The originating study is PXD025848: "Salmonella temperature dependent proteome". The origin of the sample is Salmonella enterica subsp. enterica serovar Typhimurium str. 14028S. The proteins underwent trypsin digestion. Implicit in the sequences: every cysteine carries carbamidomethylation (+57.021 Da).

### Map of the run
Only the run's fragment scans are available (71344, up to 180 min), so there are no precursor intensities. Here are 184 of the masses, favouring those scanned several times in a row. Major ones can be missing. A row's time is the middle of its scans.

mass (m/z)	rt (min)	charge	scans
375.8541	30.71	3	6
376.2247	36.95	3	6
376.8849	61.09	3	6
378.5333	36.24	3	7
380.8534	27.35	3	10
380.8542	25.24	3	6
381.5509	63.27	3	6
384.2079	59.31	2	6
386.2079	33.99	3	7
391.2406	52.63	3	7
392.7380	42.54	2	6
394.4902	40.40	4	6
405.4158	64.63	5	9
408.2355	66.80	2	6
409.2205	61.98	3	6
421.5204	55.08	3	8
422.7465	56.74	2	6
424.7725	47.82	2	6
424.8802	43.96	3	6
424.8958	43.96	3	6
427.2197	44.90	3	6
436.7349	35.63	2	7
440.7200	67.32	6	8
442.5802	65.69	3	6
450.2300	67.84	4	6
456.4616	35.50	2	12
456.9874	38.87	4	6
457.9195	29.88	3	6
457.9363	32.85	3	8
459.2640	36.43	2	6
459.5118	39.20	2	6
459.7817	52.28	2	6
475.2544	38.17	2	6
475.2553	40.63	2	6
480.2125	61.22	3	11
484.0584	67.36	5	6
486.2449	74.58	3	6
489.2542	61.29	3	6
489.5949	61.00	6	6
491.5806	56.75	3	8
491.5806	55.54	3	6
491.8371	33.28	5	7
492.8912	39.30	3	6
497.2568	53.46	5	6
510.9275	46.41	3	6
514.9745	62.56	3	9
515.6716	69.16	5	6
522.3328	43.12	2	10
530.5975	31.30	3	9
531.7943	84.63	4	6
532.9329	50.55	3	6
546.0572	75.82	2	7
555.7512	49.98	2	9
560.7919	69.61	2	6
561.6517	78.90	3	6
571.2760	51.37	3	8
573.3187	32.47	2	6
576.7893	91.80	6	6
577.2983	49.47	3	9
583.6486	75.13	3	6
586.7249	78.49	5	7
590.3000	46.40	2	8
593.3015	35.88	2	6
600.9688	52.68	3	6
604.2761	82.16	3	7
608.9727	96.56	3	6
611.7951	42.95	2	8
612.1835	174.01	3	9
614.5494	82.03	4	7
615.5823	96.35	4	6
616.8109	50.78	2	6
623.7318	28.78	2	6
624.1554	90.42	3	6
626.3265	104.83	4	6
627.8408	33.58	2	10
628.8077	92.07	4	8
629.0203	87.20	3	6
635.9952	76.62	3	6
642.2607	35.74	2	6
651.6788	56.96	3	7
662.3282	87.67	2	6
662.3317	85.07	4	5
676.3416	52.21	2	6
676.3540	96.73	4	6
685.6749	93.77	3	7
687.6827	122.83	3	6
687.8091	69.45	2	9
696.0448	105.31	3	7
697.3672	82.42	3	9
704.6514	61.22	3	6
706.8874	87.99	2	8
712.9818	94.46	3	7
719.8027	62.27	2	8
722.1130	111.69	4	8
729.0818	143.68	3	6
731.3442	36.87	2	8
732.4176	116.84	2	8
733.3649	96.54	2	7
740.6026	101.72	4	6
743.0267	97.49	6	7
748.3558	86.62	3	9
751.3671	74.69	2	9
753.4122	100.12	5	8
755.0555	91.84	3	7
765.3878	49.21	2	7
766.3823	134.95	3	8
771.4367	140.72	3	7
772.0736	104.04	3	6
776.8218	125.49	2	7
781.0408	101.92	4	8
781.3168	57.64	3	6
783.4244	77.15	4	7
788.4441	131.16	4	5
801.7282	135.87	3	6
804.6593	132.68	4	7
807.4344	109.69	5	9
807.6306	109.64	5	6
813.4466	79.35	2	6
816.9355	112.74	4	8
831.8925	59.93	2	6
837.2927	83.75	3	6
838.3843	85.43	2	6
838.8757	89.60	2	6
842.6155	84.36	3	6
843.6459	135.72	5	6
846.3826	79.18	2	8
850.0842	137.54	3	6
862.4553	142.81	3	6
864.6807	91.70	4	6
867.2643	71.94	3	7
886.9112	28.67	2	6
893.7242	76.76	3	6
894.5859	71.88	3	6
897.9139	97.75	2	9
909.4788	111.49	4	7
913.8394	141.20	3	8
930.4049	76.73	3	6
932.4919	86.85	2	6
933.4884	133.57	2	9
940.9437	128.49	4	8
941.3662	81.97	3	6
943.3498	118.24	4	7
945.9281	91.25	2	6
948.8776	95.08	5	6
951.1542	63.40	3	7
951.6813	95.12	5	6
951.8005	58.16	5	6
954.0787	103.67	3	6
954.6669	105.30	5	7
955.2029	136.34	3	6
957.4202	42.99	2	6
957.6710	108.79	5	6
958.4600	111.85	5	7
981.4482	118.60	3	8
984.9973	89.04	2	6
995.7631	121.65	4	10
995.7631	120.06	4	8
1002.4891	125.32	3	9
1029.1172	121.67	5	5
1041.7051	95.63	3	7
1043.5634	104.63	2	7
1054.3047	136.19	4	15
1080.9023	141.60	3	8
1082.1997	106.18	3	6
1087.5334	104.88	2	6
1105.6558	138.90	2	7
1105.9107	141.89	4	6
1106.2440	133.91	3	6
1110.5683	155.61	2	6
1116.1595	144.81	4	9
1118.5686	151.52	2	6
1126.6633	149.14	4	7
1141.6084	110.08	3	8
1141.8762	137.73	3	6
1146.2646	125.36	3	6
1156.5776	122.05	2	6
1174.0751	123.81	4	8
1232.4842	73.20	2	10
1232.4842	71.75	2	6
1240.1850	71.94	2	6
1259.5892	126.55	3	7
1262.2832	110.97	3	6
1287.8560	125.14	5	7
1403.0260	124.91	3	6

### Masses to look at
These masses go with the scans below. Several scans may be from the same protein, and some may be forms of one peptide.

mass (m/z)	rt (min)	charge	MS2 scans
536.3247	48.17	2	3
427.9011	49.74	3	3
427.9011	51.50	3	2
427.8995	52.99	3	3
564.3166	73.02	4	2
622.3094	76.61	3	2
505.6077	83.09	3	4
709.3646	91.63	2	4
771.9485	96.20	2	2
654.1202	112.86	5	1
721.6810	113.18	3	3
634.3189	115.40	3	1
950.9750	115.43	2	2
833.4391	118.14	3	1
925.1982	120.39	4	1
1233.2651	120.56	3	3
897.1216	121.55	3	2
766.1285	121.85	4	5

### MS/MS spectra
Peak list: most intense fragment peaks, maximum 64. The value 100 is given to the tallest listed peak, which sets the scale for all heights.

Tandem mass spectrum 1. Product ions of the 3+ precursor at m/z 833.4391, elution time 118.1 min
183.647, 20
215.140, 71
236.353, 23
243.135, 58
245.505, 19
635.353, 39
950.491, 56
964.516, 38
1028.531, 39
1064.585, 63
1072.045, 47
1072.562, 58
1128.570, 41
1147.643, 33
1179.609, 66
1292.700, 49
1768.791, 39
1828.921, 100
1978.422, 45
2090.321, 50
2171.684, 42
Matched peaks: 1828.921 is y16, 215.140 is a2, 1179.609 is y10, 1064.585 is y9, 243.135 is b2, 950.491 is y17++, 1292.700 is y11, 1072.045 is y20++, 1128.570 is y21++, 1028.531 is y19++, 635.353 is y5
Potential peptides:
  ELLSGVATNSAYLDGLMKPYLSR	fairly confident
Source protein: Transcription antitermination protein NusB (nusB, Q8ZRD3)

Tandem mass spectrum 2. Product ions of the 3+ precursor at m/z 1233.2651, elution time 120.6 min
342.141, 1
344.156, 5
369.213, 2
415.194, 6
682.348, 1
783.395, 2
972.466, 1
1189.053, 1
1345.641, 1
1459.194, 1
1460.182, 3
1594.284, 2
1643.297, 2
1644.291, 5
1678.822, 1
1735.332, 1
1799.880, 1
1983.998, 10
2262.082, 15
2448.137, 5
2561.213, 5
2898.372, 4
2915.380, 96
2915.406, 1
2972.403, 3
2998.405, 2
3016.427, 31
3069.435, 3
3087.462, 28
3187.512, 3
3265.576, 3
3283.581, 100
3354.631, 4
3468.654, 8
Matched peaks: 3283.581 is y30, 2915.380 is y26, 3016.427 is y27, 3087.462 is y28, 2262.082 is y20, 1983.998 is y18, 3468.654 is y32, 415.194 is b4, 2561.213 is y23, 2448.137 is y22, 344.156 is b3, 3354.631 is y31, 2898.372 is y26-NH3, 3265.576 is y30-H2O, 3069.435 is y28-H2O, 2972.403 is b28-NH3, 2998.405 is y27-H2O, 783.395 is b8, 369.213 is int PVAT, 1799.880 is y16, 1345.641 is y24++, 682.348 is b7, 1189.053 is y21++
Potential peptides:
  TQNAPVATPQELADYDAIIFGTPTRFGNMSGQMR	fairly confident
Source protein: Flavoprotein WrbA (wrbA, A0A379VTF0) (or a close relative)

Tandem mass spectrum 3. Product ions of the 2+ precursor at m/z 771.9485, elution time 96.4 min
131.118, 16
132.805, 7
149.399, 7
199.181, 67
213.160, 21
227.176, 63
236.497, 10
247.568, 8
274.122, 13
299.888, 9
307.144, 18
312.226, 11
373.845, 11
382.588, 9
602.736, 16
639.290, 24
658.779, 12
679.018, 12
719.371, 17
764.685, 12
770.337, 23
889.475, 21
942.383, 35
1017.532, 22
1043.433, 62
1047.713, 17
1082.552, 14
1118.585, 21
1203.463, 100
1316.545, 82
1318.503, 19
Matched peaks: 1017.532 is y11, 1118.585 is y12, 213.160 is b2, 889.475 is y9, 719.371 is y7, 312.226 is b3
Potential peptides:
  VLVLTGAGISAESGIR	fairly confident
Source protein: NAD-dependent protein deacylase (cobB, P0A2F2)
Likely co-fragmented peptide: IILCTGDMGFGACK/2 at m/z 771.86, with 227.176 is b2, 307.144 is y2, 639.290 is y6, 770.337 is y7, 942.383 is y9, 1043.433 is y10, 1203.463 is y11, 1316.545 is y12

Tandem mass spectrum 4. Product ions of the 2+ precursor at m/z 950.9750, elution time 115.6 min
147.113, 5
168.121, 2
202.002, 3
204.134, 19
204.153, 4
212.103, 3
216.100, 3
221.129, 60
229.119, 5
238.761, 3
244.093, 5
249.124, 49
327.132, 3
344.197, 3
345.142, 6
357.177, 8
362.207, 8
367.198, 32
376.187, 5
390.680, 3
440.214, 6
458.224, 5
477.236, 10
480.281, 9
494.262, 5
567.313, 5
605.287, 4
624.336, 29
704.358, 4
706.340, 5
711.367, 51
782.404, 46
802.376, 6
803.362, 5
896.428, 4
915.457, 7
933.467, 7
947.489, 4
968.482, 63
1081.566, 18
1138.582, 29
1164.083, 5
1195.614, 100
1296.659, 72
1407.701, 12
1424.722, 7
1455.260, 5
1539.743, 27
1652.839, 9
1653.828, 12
Matched peaks: 1195.614 is y12, 1296.659 is y13, 968.482 is y9, 221.129 is a2, 711.367 is y7, 249.124 is b2, 782.404 is y8, 367.198 is y3, 624.336 is y6, 1138.582 is y11, 1539.743 is y15, 204.134 is y2, 1081.566 is y10, 1407.701 is y14-NH3, 1653.828 is y16 isotope, 477.236 is b4, 1652.839 is y16, 480.281 is y4, 362.207 is b3, 357.177 is int LDQ, 915.457 is b9-H2O, 933.467 is b9, 1424.722 is y14, 345.142 is int DQT, 802.376 is b8-H2O, 376.187 is int FLD, 147.113 is y1, 244.093 is int DQ, 706.340 is b6, 803.362 is b8-NH3, 458.224 is int LDQT, 229.119 is int LD, 567.313 is y5, 605.287 is b5, 344.197 is b3-H2O, 327.132 is int DQT-H2O, 216.100 is int TGG
Potential peptides:
  TFLDQTGGLWASGSLYGK	confident
Source protein: a variant or close relative of Flavoprotein WrbA (wrbA, A0A379VTF0)

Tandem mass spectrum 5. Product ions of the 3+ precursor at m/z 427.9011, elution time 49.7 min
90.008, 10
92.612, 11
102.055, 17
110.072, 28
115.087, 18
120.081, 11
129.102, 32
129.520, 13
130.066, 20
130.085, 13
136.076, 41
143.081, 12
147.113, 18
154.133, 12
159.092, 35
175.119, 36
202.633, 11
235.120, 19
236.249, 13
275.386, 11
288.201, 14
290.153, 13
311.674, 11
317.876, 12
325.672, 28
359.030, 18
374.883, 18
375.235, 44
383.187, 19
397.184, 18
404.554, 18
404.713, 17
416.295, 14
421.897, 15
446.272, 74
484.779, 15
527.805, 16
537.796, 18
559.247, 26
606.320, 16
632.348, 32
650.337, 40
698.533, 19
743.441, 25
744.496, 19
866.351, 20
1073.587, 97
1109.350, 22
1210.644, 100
Matched peaks: 1210.644 is y10, 1073.587 is y9, 446.272 is y4, 375.235 is y3, 650.337 is b6, 175.119 is y1, 159.092 is W immonium, 632.348 is y5, 110.072 is H immonium, 325.672 is b6++, 102.055 is E immonium, 421.897 is p-H2O+++, 288.201 is y2
Potential peptides:
  AHRVGEWASLR	fairly confident
Source protein: Flavoprotein WrbA (wrbA, A0A379VTF0)

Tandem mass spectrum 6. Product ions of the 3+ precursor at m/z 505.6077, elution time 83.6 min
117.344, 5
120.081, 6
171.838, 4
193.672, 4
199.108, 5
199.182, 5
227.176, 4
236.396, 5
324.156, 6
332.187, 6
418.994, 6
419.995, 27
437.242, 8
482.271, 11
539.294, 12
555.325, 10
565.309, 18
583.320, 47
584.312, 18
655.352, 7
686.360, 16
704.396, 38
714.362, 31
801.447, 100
Matched peaks: 801.447 is y7, 583.320 is b5, 704.396 is y6, 714.362 is b6, 565.309 is b5-H2O, 686.360 is a6, 482.271 is b4, 555.325 is a5, 437.242 is int PPEI, 324.156 is int PPE, 120.081 is b2-NH3++
Potential peptides:
  RVPETMPPEIFAK	fairly confident
Source protein: Flavoprotein WrbA (wrbA, A0A379VTF0) (or a close relative)

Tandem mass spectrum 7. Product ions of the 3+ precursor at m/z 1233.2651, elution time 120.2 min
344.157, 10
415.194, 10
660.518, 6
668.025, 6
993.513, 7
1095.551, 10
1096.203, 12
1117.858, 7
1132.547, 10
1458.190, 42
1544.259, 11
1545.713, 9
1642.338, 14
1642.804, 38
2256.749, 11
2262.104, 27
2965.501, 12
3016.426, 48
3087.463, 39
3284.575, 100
Same precursor as scan 2 and at about the same time. The peaks in common include that scan's b3, b4, y20, y27 and y28.
Matched peaks: 3016.426 is y27, 1458.190 is y26++, 3087.463 is y28, 2262.104 is y20, 415.194 is b4, 344.157 is b3
Potential peptides:
  TQNAPVATPQELADYDAIIFGTPTRFGNMSGQMR	tentative
Source protein: Flavoprotein WrbA (wrbA, A0A379VTF0) (or a close relative), if the peptide is right

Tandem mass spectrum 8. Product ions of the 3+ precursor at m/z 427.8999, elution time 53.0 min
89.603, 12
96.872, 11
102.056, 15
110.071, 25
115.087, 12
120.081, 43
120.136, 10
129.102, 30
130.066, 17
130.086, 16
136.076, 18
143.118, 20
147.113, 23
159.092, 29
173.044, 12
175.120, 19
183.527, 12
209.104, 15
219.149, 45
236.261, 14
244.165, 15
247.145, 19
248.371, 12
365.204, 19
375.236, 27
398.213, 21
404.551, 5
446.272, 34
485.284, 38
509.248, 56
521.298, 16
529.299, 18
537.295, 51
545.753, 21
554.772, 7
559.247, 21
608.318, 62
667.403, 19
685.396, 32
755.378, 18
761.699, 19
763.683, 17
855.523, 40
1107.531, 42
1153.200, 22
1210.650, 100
Same precursor as scan 5, but 3 min later. The peaks in common include scan 5's y1, y3, y4 and y10.
Matched peaks: 1210.650 is y10, 537.295 is y9++, 446.272 is y4, 159.092 is W immonium, 375.236 is y3, 110.071 is H immonium, 175.120 is y1, 365.204 is b3, 521.298 is b5, 209.104 is b2, 102.056 is E immonium
Potential peptides:
  AHRVGEWASLR	fairly confident
Source protein: Flavoprotein WrbA (wrbA, A0A379VTF0)

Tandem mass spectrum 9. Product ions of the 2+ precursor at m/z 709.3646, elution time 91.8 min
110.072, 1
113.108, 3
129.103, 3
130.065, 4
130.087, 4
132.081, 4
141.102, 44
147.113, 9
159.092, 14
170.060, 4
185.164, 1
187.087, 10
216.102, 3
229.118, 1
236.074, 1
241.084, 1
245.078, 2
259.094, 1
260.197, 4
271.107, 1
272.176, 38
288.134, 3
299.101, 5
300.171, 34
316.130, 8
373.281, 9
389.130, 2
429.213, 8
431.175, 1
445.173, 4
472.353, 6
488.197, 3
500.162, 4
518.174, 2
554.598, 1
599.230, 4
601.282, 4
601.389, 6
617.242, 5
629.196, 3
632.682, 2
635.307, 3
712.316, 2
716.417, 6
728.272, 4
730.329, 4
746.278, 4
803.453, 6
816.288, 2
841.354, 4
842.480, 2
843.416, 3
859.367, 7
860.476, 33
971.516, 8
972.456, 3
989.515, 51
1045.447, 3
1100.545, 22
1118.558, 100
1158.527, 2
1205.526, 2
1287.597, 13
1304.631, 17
Matched peaks: 1118.558 is y10, 989.515 is y9, 272.176 is a2, 300.171 is b2, 860.476 is y8, 1100.545 is y10-H2O, 1304.631 is y11, 159.092 is W immonium, 1287.597 is y11-NH3, 373.281 is y3, 147.113 is y1, 316.130 is int WE, 971.516 is y9-H2O, 429.213 is b3, 716.417 is y6, 601.389 is y5, 472.353 is y4, 803.453 is y7, 260.197 is y2, 130.087 is y1-NH3, 445.173 is int WEE, 129.103 is y1-H2O, 288.134 is int WE-CO, 1045.447 is b9, 389.130 is int EGSD, 1158.527 is b10, 245.078 is int DE, 229.118 is int EV, 431.175 is int SDEV, 241.084 is int EE-H2O, 259.094 is int EE
Potential peptides:
  IWEEGSDEVLIK	confident
Source protein: Flavoprotein WrbA (wrbA, A0A379VTF0)

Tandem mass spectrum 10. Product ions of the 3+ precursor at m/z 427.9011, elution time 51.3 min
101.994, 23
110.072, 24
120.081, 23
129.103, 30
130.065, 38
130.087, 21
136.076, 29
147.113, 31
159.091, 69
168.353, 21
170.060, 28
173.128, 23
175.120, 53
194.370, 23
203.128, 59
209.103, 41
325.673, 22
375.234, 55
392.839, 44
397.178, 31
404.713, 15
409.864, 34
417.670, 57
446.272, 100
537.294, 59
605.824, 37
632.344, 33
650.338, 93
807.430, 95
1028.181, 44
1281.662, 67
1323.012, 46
Same precursor as scan 5, but 2 min later. The peaks in common include that scan's b6, b6++, y1, y3, y4 and y5.
Matched peaks: 446.272 is y4, 650.338 is b6, 159.091 is W immonium, 537.294 is y9++, 375.234 is y3, 175.120 is y1, 209.103 is b2, 605.824 is y10++, 632.344 is y5, 110.072 is H immonium, 325.673 is b6++
Potential peptides:
  AHRVGEWASLR	fairly confident
Source protein: Flavoprotein WrbA (wrbA, A0A379VTF0)

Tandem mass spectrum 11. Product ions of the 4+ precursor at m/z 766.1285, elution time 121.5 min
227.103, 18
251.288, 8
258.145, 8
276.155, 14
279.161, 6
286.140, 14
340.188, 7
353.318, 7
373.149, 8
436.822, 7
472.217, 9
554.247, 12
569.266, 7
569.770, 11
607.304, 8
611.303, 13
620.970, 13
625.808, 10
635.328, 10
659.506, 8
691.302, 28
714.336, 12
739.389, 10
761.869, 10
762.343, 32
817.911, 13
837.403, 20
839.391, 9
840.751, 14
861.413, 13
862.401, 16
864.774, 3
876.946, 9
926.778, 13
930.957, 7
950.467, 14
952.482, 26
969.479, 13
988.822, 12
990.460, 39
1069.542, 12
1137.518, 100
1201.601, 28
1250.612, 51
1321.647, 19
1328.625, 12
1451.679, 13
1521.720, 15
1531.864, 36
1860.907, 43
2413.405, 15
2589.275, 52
Matched peaks: 1137.518 is y9, 1250.612 is y10, 1860.907 is y16, 990.460 is y8, 762.343 is y6, 691.302 is y5, 1201.601 is b11, 1321.647 is y11, 227.103 is int PE, 1521.720 is y13, 286.140 is b3, 276.155 is y2, 817.911 is y14++, 861.413 is y7, 611.303 is int PEIAEA, 620.970 is y16+++, 554.247 is y4, 625.808 is y10++, 761.869 is p-NH3++++, 472.217 is b4, 258.145 is a3, 373.149 is int GEW, 340.188 is int PEI, 569.266 is y9++, 930.957 is y16++
Potential peptides:
  VGEWASLRNTSPEIAEAIFEVAHYDEK	confident
Source protein: Flavoprotein WrbA (wrbA, A0A379VTF0)

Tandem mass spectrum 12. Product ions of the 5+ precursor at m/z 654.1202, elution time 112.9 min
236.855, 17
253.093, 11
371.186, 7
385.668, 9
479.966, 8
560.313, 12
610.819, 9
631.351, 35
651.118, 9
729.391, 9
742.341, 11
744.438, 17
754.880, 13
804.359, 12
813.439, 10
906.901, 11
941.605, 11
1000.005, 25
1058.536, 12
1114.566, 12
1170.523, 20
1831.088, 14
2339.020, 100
Matched peaks: -
Potential peptides: none found

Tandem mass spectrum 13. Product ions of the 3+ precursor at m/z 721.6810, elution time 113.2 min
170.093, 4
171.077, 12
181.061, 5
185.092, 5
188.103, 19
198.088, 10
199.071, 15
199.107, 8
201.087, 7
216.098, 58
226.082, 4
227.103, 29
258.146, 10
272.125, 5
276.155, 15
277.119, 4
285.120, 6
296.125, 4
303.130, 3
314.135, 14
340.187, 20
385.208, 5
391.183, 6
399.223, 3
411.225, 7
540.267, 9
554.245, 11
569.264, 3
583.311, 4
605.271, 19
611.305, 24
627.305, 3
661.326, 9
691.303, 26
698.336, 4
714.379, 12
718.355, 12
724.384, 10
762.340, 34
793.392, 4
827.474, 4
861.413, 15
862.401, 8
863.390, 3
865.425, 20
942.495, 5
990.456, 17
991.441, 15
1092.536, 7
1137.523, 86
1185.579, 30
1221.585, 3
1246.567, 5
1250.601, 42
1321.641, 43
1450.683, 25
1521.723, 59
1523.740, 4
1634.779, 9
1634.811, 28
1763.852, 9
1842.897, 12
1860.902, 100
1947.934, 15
Compared with scan 11, this peptide measures about 898.46 Da lighter. The peaks in common include that scan's y7, y8, y9, y9++, y10, y11, y13 and y16. Shifted by that mass: scan 11's b11 to 303.130 (b3 here).
Matched peaks: 1860.902 is y16, 1137.523 is y9, 1521.723 is y13, 216.098 is b2, 1321.641 is y11, 1250.601 is y10, 762.340 is y6, 227.103 is int PE, 1634.811 is y14, 691.303 is y5, 1450.683 is y12, 611.305 is int PEIAEA, 340.187 is int PEI, 188.103 is a2, 990.456 is y8, 1947.934 is y17, 861.413 is y7, 199.071 is b2-NH3, 276.155 is y2, 314.135 is int SPE, 1842.897 is y16-H2O, 554.245 is y4, 258.146 is y2-H2O, 198.088 is b2-H2O, 540.267 is int PEIAE, 661.326 is y11++, 1763.852 is y15, 199.107 is int PE-CO, 411.225 is int PEIA, 201.087 is int AE, 285.120 is b3-H2O, 391.183 is y3, 385.208 is int IAEA, 272.125 is int AEA, 185.092 is int SP, 296.125 is int SPE-H2O, 277.119 is int FE, 303.130 is b3, 569.264 is y9++
Potential peptides:
  NTSPEIAEAIFEVAHYDEK	confident
Source protein: Flavoprotein WrbA (wrbA, A0A379VTF0)

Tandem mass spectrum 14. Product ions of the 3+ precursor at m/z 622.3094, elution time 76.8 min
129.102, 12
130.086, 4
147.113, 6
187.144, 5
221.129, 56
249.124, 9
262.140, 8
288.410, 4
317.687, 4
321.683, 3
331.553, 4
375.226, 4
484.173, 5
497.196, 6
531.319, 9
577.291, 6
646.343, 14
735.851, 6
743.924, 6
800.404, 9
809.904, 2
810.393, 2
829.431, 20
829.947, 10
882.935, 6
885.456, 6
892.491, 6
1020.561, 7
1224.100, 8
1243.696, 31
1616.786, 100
Matched peaks: 1616.786 is y15, 221.129 is a2, 646.343 is y6, 129.102 is y1-H2O, 531.319 is y5, 249.124 is b2, 262.140 is y2, 1020.561 is y9, 735.851 is y13-H2O++, 892.491 is y8, 147.113 is y1, 375.226 is y3, 130.086 is y1-NH3
Potential peptides:
  TFGAEDSHKFVN[Deamidated]GVLDK	confident
Source protein: Transcription antitermination protein NusB (nusB, Q8ZRD3)

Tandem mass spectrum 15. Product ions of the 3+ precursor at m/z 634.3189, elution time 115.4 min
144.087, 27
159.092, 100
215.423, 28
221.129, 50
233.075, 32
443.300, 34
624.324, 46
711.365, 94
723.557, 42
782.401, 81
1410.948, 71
The same neutral mass as scan 4, in a different charge state and at about the same time. Shared peaks include that scan's y6, y7 and y8.
Matched peaks: 159.092 is W immonium, 711.365 is y7, 782.401 is y8, 221.129 is a2, 624.324 is y6
Potential peptides:
  TFLDQTGGLWASGSLYGK	tentative
Source protein: a variant or close relative of Flavoprotein WrbA (wrbA, A0A379VTF0), if the peptide is right

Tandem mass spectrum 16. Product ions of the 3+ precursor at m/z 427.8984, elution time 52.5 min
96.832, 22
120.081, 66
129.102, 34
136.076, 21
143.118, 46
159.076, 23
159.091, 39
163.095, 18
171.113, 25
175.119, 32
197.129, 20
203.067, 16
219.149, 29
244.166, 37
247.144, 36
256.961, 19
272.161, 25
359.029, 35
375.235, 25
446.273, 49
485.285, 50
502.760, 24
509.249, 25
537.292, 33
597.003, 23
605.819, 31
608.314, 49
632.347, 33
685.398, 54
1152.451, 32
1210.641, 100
The same precursor as scan 8. Shared peaks include scan 8's y1, y3, y4, y9++ and y10.
Matched peaks: 1210.641 is y10, 446.273 is y4, 159.091 is W immonium, 632.347 is y5, 537.292 is y9++, 175.119 is y1, 605.819 is y10++, 375.235 is y3, 272.161 is int ASL
Potential peptides:
  AHRVGEWASLR	fairly confident
Source protein: Flavoprotein WrbA (wrbA, A0A379VTF0)

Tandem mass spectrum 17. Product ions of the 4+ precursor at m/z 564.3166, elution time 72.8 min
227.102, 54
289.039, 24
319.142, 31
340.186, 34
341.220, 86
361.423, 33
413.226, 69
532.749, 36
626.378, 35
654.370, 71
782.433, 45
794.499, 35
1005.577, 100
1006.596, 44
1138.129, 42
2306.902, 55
Matched peaks: 1005.577 is y10, 654.370 is b5, 413.226 is b3, 227.102 is int PE, 782.433 is b6, 794.499 is y8, 626.378 is a5, 340.186 is int PEI
Potential peptides:
  RQQLQQPEIQPNAAHLALAK	fairly confident
Source protein: NAD-dependent protein deacylase (cobB, P0A2F2)

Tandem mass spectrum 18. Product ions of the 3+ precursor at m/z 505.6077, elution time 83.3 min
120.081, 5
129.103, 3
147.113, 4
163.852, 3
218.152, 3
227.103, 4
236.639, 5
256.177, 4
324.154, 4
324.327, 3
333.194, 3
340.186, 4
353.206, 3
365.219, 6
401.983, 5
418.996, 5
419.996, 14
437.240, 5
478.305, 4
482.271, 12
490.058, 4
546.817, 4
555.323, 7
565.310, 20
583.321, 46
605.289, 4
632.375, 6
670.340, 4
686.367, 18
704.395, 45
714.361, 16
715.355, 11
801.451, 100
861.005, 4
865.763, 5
Same precursor as scan 6 and at about the same time. Shared peaks include that scan's b4, b5, b6, y6 and y7.
Matched peaks: 801.451 is y7, 583.321 is b5, 704.395 is y6, 565.310 is b5-H2O, 686.367 is a6, 714.361 is b6, 482.271 is b4, 555.323 is a5, 365.219 is y3, 120.081 is b2-NH3++, 437.240 is int PPEI, 478.305 is y4, 324.154 is int PPE, 256.177 is b2, 147.113 is y1, 227.103 is int PE, 340.186 is int PEI, 129.103 is y1-H2O, 218.152 is y2
Potential peptides:
  RVPETMPPEIFAK	confident
Source protein: Flavoprotein WrbA (wrbA, A0A379VTF0) (or a close relative)

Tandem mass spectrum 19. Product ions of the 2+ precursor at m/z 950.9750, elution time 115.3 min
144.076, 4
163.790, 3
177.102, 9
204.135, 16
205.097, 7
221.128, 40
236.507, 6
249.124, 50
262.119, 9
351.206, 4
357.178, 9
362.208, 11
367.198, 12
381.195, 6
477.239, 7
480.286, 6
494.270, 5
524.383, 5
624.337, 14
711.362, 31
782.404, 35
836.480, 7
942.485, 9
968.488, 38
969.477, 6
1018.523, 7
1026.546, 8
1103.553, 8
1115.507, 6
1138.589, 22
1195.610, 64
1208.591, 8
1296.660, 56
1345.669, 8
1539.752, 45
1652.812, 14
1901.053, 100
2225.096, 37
Same precursor as scan 4 and at about the same time. Recurring here: scan 4's y7, y8, y9, y11, y12, y13, y15 and y16.
Matched peaks: 1195.610 is y12, 1296.660 is y13, 249.124 is b2, 1539.752 is y15, 221.128 is a2, 968.488 is y9, 782.404 is y8, 711.362 is y7, 1138.589 is y11, 204.135 is y2, 624.337 is y6, 1652.812 is y16, 367.198 is y3, 362.208 is b3, 357.178 is int LDQ, 477.239 is b4, 480.286 is y4
Potential peptides:
  TFLDQTGGLWASGSLYGK	confident
Source protein: a variant or close relative of Flavoprotein WrbA (wrbA, A0A379VTF0)

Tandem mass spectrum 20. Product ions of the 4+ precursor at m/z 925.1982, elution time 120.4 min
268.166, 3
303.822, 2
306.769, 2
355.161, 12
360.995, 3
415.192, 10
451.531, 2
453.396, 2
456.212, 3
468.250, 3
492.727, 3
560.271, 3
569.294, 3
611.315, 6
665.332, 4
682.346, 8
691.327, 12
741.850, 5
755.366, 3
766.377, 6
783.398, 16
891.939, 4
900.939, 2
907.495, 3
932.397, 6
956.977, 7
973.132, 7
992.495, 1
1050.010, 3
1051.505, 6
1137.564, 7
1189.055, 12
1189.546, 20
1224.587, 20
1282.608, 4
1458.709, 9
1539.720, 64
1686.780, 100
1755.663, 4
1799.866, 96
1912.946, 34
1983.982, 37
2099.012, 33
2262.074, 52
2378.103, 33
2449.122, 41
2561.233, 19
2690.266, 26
The same neutral mass as scan 2, in a different charge state and at about the same time. The peaks in common include that scan's b4, b7, b8, y16, y18, y20, y21++ and y23.
Matched peaks: 1686.780 is y15, 1799.866 is y16, 1539.720 is y14, 2262.074 is y20, 1983.982 is y18, 1912.946 is y17, 2099.012 is y19, 2690.266 is y24, 2561.233 is y23, 783.398 is b8, 355.161 is y6++, 691.327 is y12++, 1189.055 is y21++, 415.192 is b4, 682.346 is b7, 956.977 is y17++, 1137.564 is b11, 611.315 is b6, 766.377 is b8-NH3, 741.850 is y13++, 665.332 is b7-NH3, 268.166 is int APV, 1050.010 is y19++, 992.495 is y18++
Potential peptides:
  TQNAPVATPQELADYDAIIFGTPTRFGNMSGQMR	confident
Source protein: Flavoprotein WrbA (wrbA, A0A379VTF0) (or a close relative)

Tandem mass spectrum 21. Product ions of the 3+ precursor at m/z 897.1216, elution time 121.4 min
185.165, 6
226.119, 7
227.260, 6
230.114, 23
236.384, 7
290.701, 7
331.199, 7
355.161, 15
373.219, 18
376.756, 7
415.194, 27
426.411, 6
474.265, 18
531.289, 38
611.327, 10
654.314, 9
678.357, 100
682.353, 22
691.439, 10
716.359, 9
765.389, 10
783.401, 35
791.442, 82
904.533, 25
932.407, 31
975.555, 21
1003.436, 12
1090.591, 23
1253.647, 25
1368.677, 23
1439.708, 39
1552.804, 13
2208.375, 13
Compared with scan 20, this peptide measures about 1008.42 Da lighter. Shared peaks include that scan's b4, b7 and b8. Moved by the same mass: that scan's y14 to 531.289 (y5 here), y15 to 678.357 (y6 here), y16 to 791.442 (y7 here), y17 to 904.533 (y8 here), y18 to 975.555 (y9 here).
Matched peaks: 678.357 is y6, 791.442 is y7, 1439.708 is y13, 531.289 is y5, 783.401 is b8, 415.194 is b4, 1253.647 is y11, 904.533 is y8, 1368.677 is y12, 1090.591 is y10, 230.114 is b2, 682.353 is b7, 975.555 is y9, 373.219 is y3, 474.265 is y4, 355.161 is int PQE, 1552.804 is y14, 765.389 is b8-H2O, 654.314 is int PQELAD, 226.119 is int PQ
Potential peptides:
  TQNAPVATPQELADYDAIIFGTPTR	confident
Source protein: Flavoprotein WrbA (wrbA, A0A379VTF0) (or a close relative)

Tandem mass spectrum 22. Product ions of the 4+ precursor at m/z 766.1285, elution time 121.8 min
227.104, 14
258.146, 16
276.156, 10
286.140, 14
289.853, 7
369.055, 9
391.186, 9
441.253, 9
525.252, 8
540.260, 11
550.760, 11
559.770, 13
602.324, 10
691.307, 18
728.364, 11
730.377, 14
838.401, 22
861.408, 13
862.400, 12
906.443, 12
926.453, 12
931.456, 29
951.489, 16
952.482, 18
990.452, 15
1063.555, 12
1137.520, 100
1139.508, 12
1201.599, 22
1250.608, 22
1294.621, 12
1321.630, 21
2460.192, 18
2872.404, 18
The same precursor as scan 11 and at about the same time. Recurring here: scan 11's b11, y2, y5, y7, y8, y9, y10 and y11.
Matched peaks: 1137.520 is y9, 1201.599 is b11, 1250.608 is y10, 1321.630 is y11, 691.307 is y5, 258.146 is a3, 990.452 is y8, 227.104 is int PE, 286.140 is b3, 861.408 is y7, 906.443 is b17++, 276.156 is y2, 391.186 is y3, 525.252 is b5-H2O
Potential peptides:
  VGEWASLRNTSPEIAEAIFEVAHYDEK	fairly confident
Source protein: Flavoprotein WrbA (wrbA, A0A379VTF0)

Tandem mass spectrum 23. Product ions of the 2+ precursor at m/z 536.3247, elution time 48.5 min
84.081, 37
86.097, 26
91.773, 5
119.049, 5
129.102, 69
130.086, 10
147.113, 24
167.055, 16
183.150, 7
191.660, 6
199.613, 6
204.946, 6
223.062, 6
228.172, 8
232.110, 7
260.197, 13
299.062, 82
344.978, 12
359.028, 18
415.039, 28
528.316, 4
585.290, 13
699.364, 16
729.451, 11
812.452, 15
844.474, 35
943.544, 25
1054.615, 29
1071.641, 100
Matched peaks: 1071.641 is p, 129.102 is y1-H2O, 84.081 is K-NH3 immonium, 844.474 is y8, 86.097 is L/I immonium, 943.544 is y9, 147.113 is y1, 699.364 is b7, 812.452 is b8, 260.197 is y2, 729.451 is y7, 130.086 is y1-NH3, 228.172 is b2
Potential peptides:
  KVDGAEVIIK	confident
Source protein: Flavoprotein WrbA (wrbA, A0A379VTF0) (or a close relative)

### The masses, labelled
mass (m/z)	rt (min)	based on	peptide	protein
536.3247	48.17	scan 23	KVDGAEVIIK	wrbA (or a close relative)
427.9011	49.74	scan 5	AHRVGEWASLR	wrbA
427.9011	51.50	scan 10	AHRVGEWASLR	wrbA
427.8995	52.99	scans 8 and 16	AHRVGEWASLR	wrbA
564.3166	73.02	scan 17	RQQLQQPEIQPNAAHLALAK	cobB
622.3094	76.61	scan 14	TFGAEDSHKFVN[Deamidated]GVLDK	nusB
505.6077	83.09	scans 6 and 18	RVPETMPPEIFAK	wrbA (or a close relative)
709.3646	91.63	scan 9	IWEEGSDEVLIK	wrbA
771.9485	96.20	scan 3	VLVLTGAGISAESGIR	cobB
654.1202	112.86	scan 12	not assigned	-
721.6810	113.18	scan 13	NTSPEIAEAIFEVAHYDEK	wrbA
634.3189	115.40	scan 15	TFLDQTGGLWASGSLYGK (uncertain)	a variant or close relative of wrbA, if the peptide is right
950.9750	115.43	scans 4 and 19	TFLDQTGGLWASGSLYGK	a variant or close relative of wrbA
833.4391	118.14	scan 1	ELLSGVATNSAYLDGLMKPYLSR	nusB
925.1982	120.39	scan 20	TQNAPVATPQELADYDAIIFGTPTRFGNMSGQMR	wrbA (or a close relative)
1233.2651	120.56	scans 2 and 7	TQNAPVATPQELADYDAIIFGTPTRFGNMSGQMR	wrbA (or a close relative)
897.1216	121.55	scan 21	TQNAPVATPQELADYDAIIFGTPTR	wrbA (or a close relative)
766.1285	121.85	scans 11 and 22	VGEWASLRNTSPEIAEAIFEVAHYDEK	wrbA

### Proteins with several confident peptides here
- Scans 1 and 14: 2 peptides of Transcription antitermination protein NusB (nusB, Q8ZRD3). These scans cover residues 50-72 and 113-129 of its 139 residues.
- Scans 2, 4, 5, 6, 8, 9, 10, 11, 13, 16, 18, 19, 20, 21, 22 and 23: 9 peptides of Flavoprotein WrbA (wrbA, A0A379VTF0) or of its close relatives. Scans 7 and 15 may belong here too.
- Scans 3 and 17: 2 peptides of NAD-dependent protein deacylase (cobB, P0A2F2). These scans cover residues 43-58 and 96-115 of its 273 residues.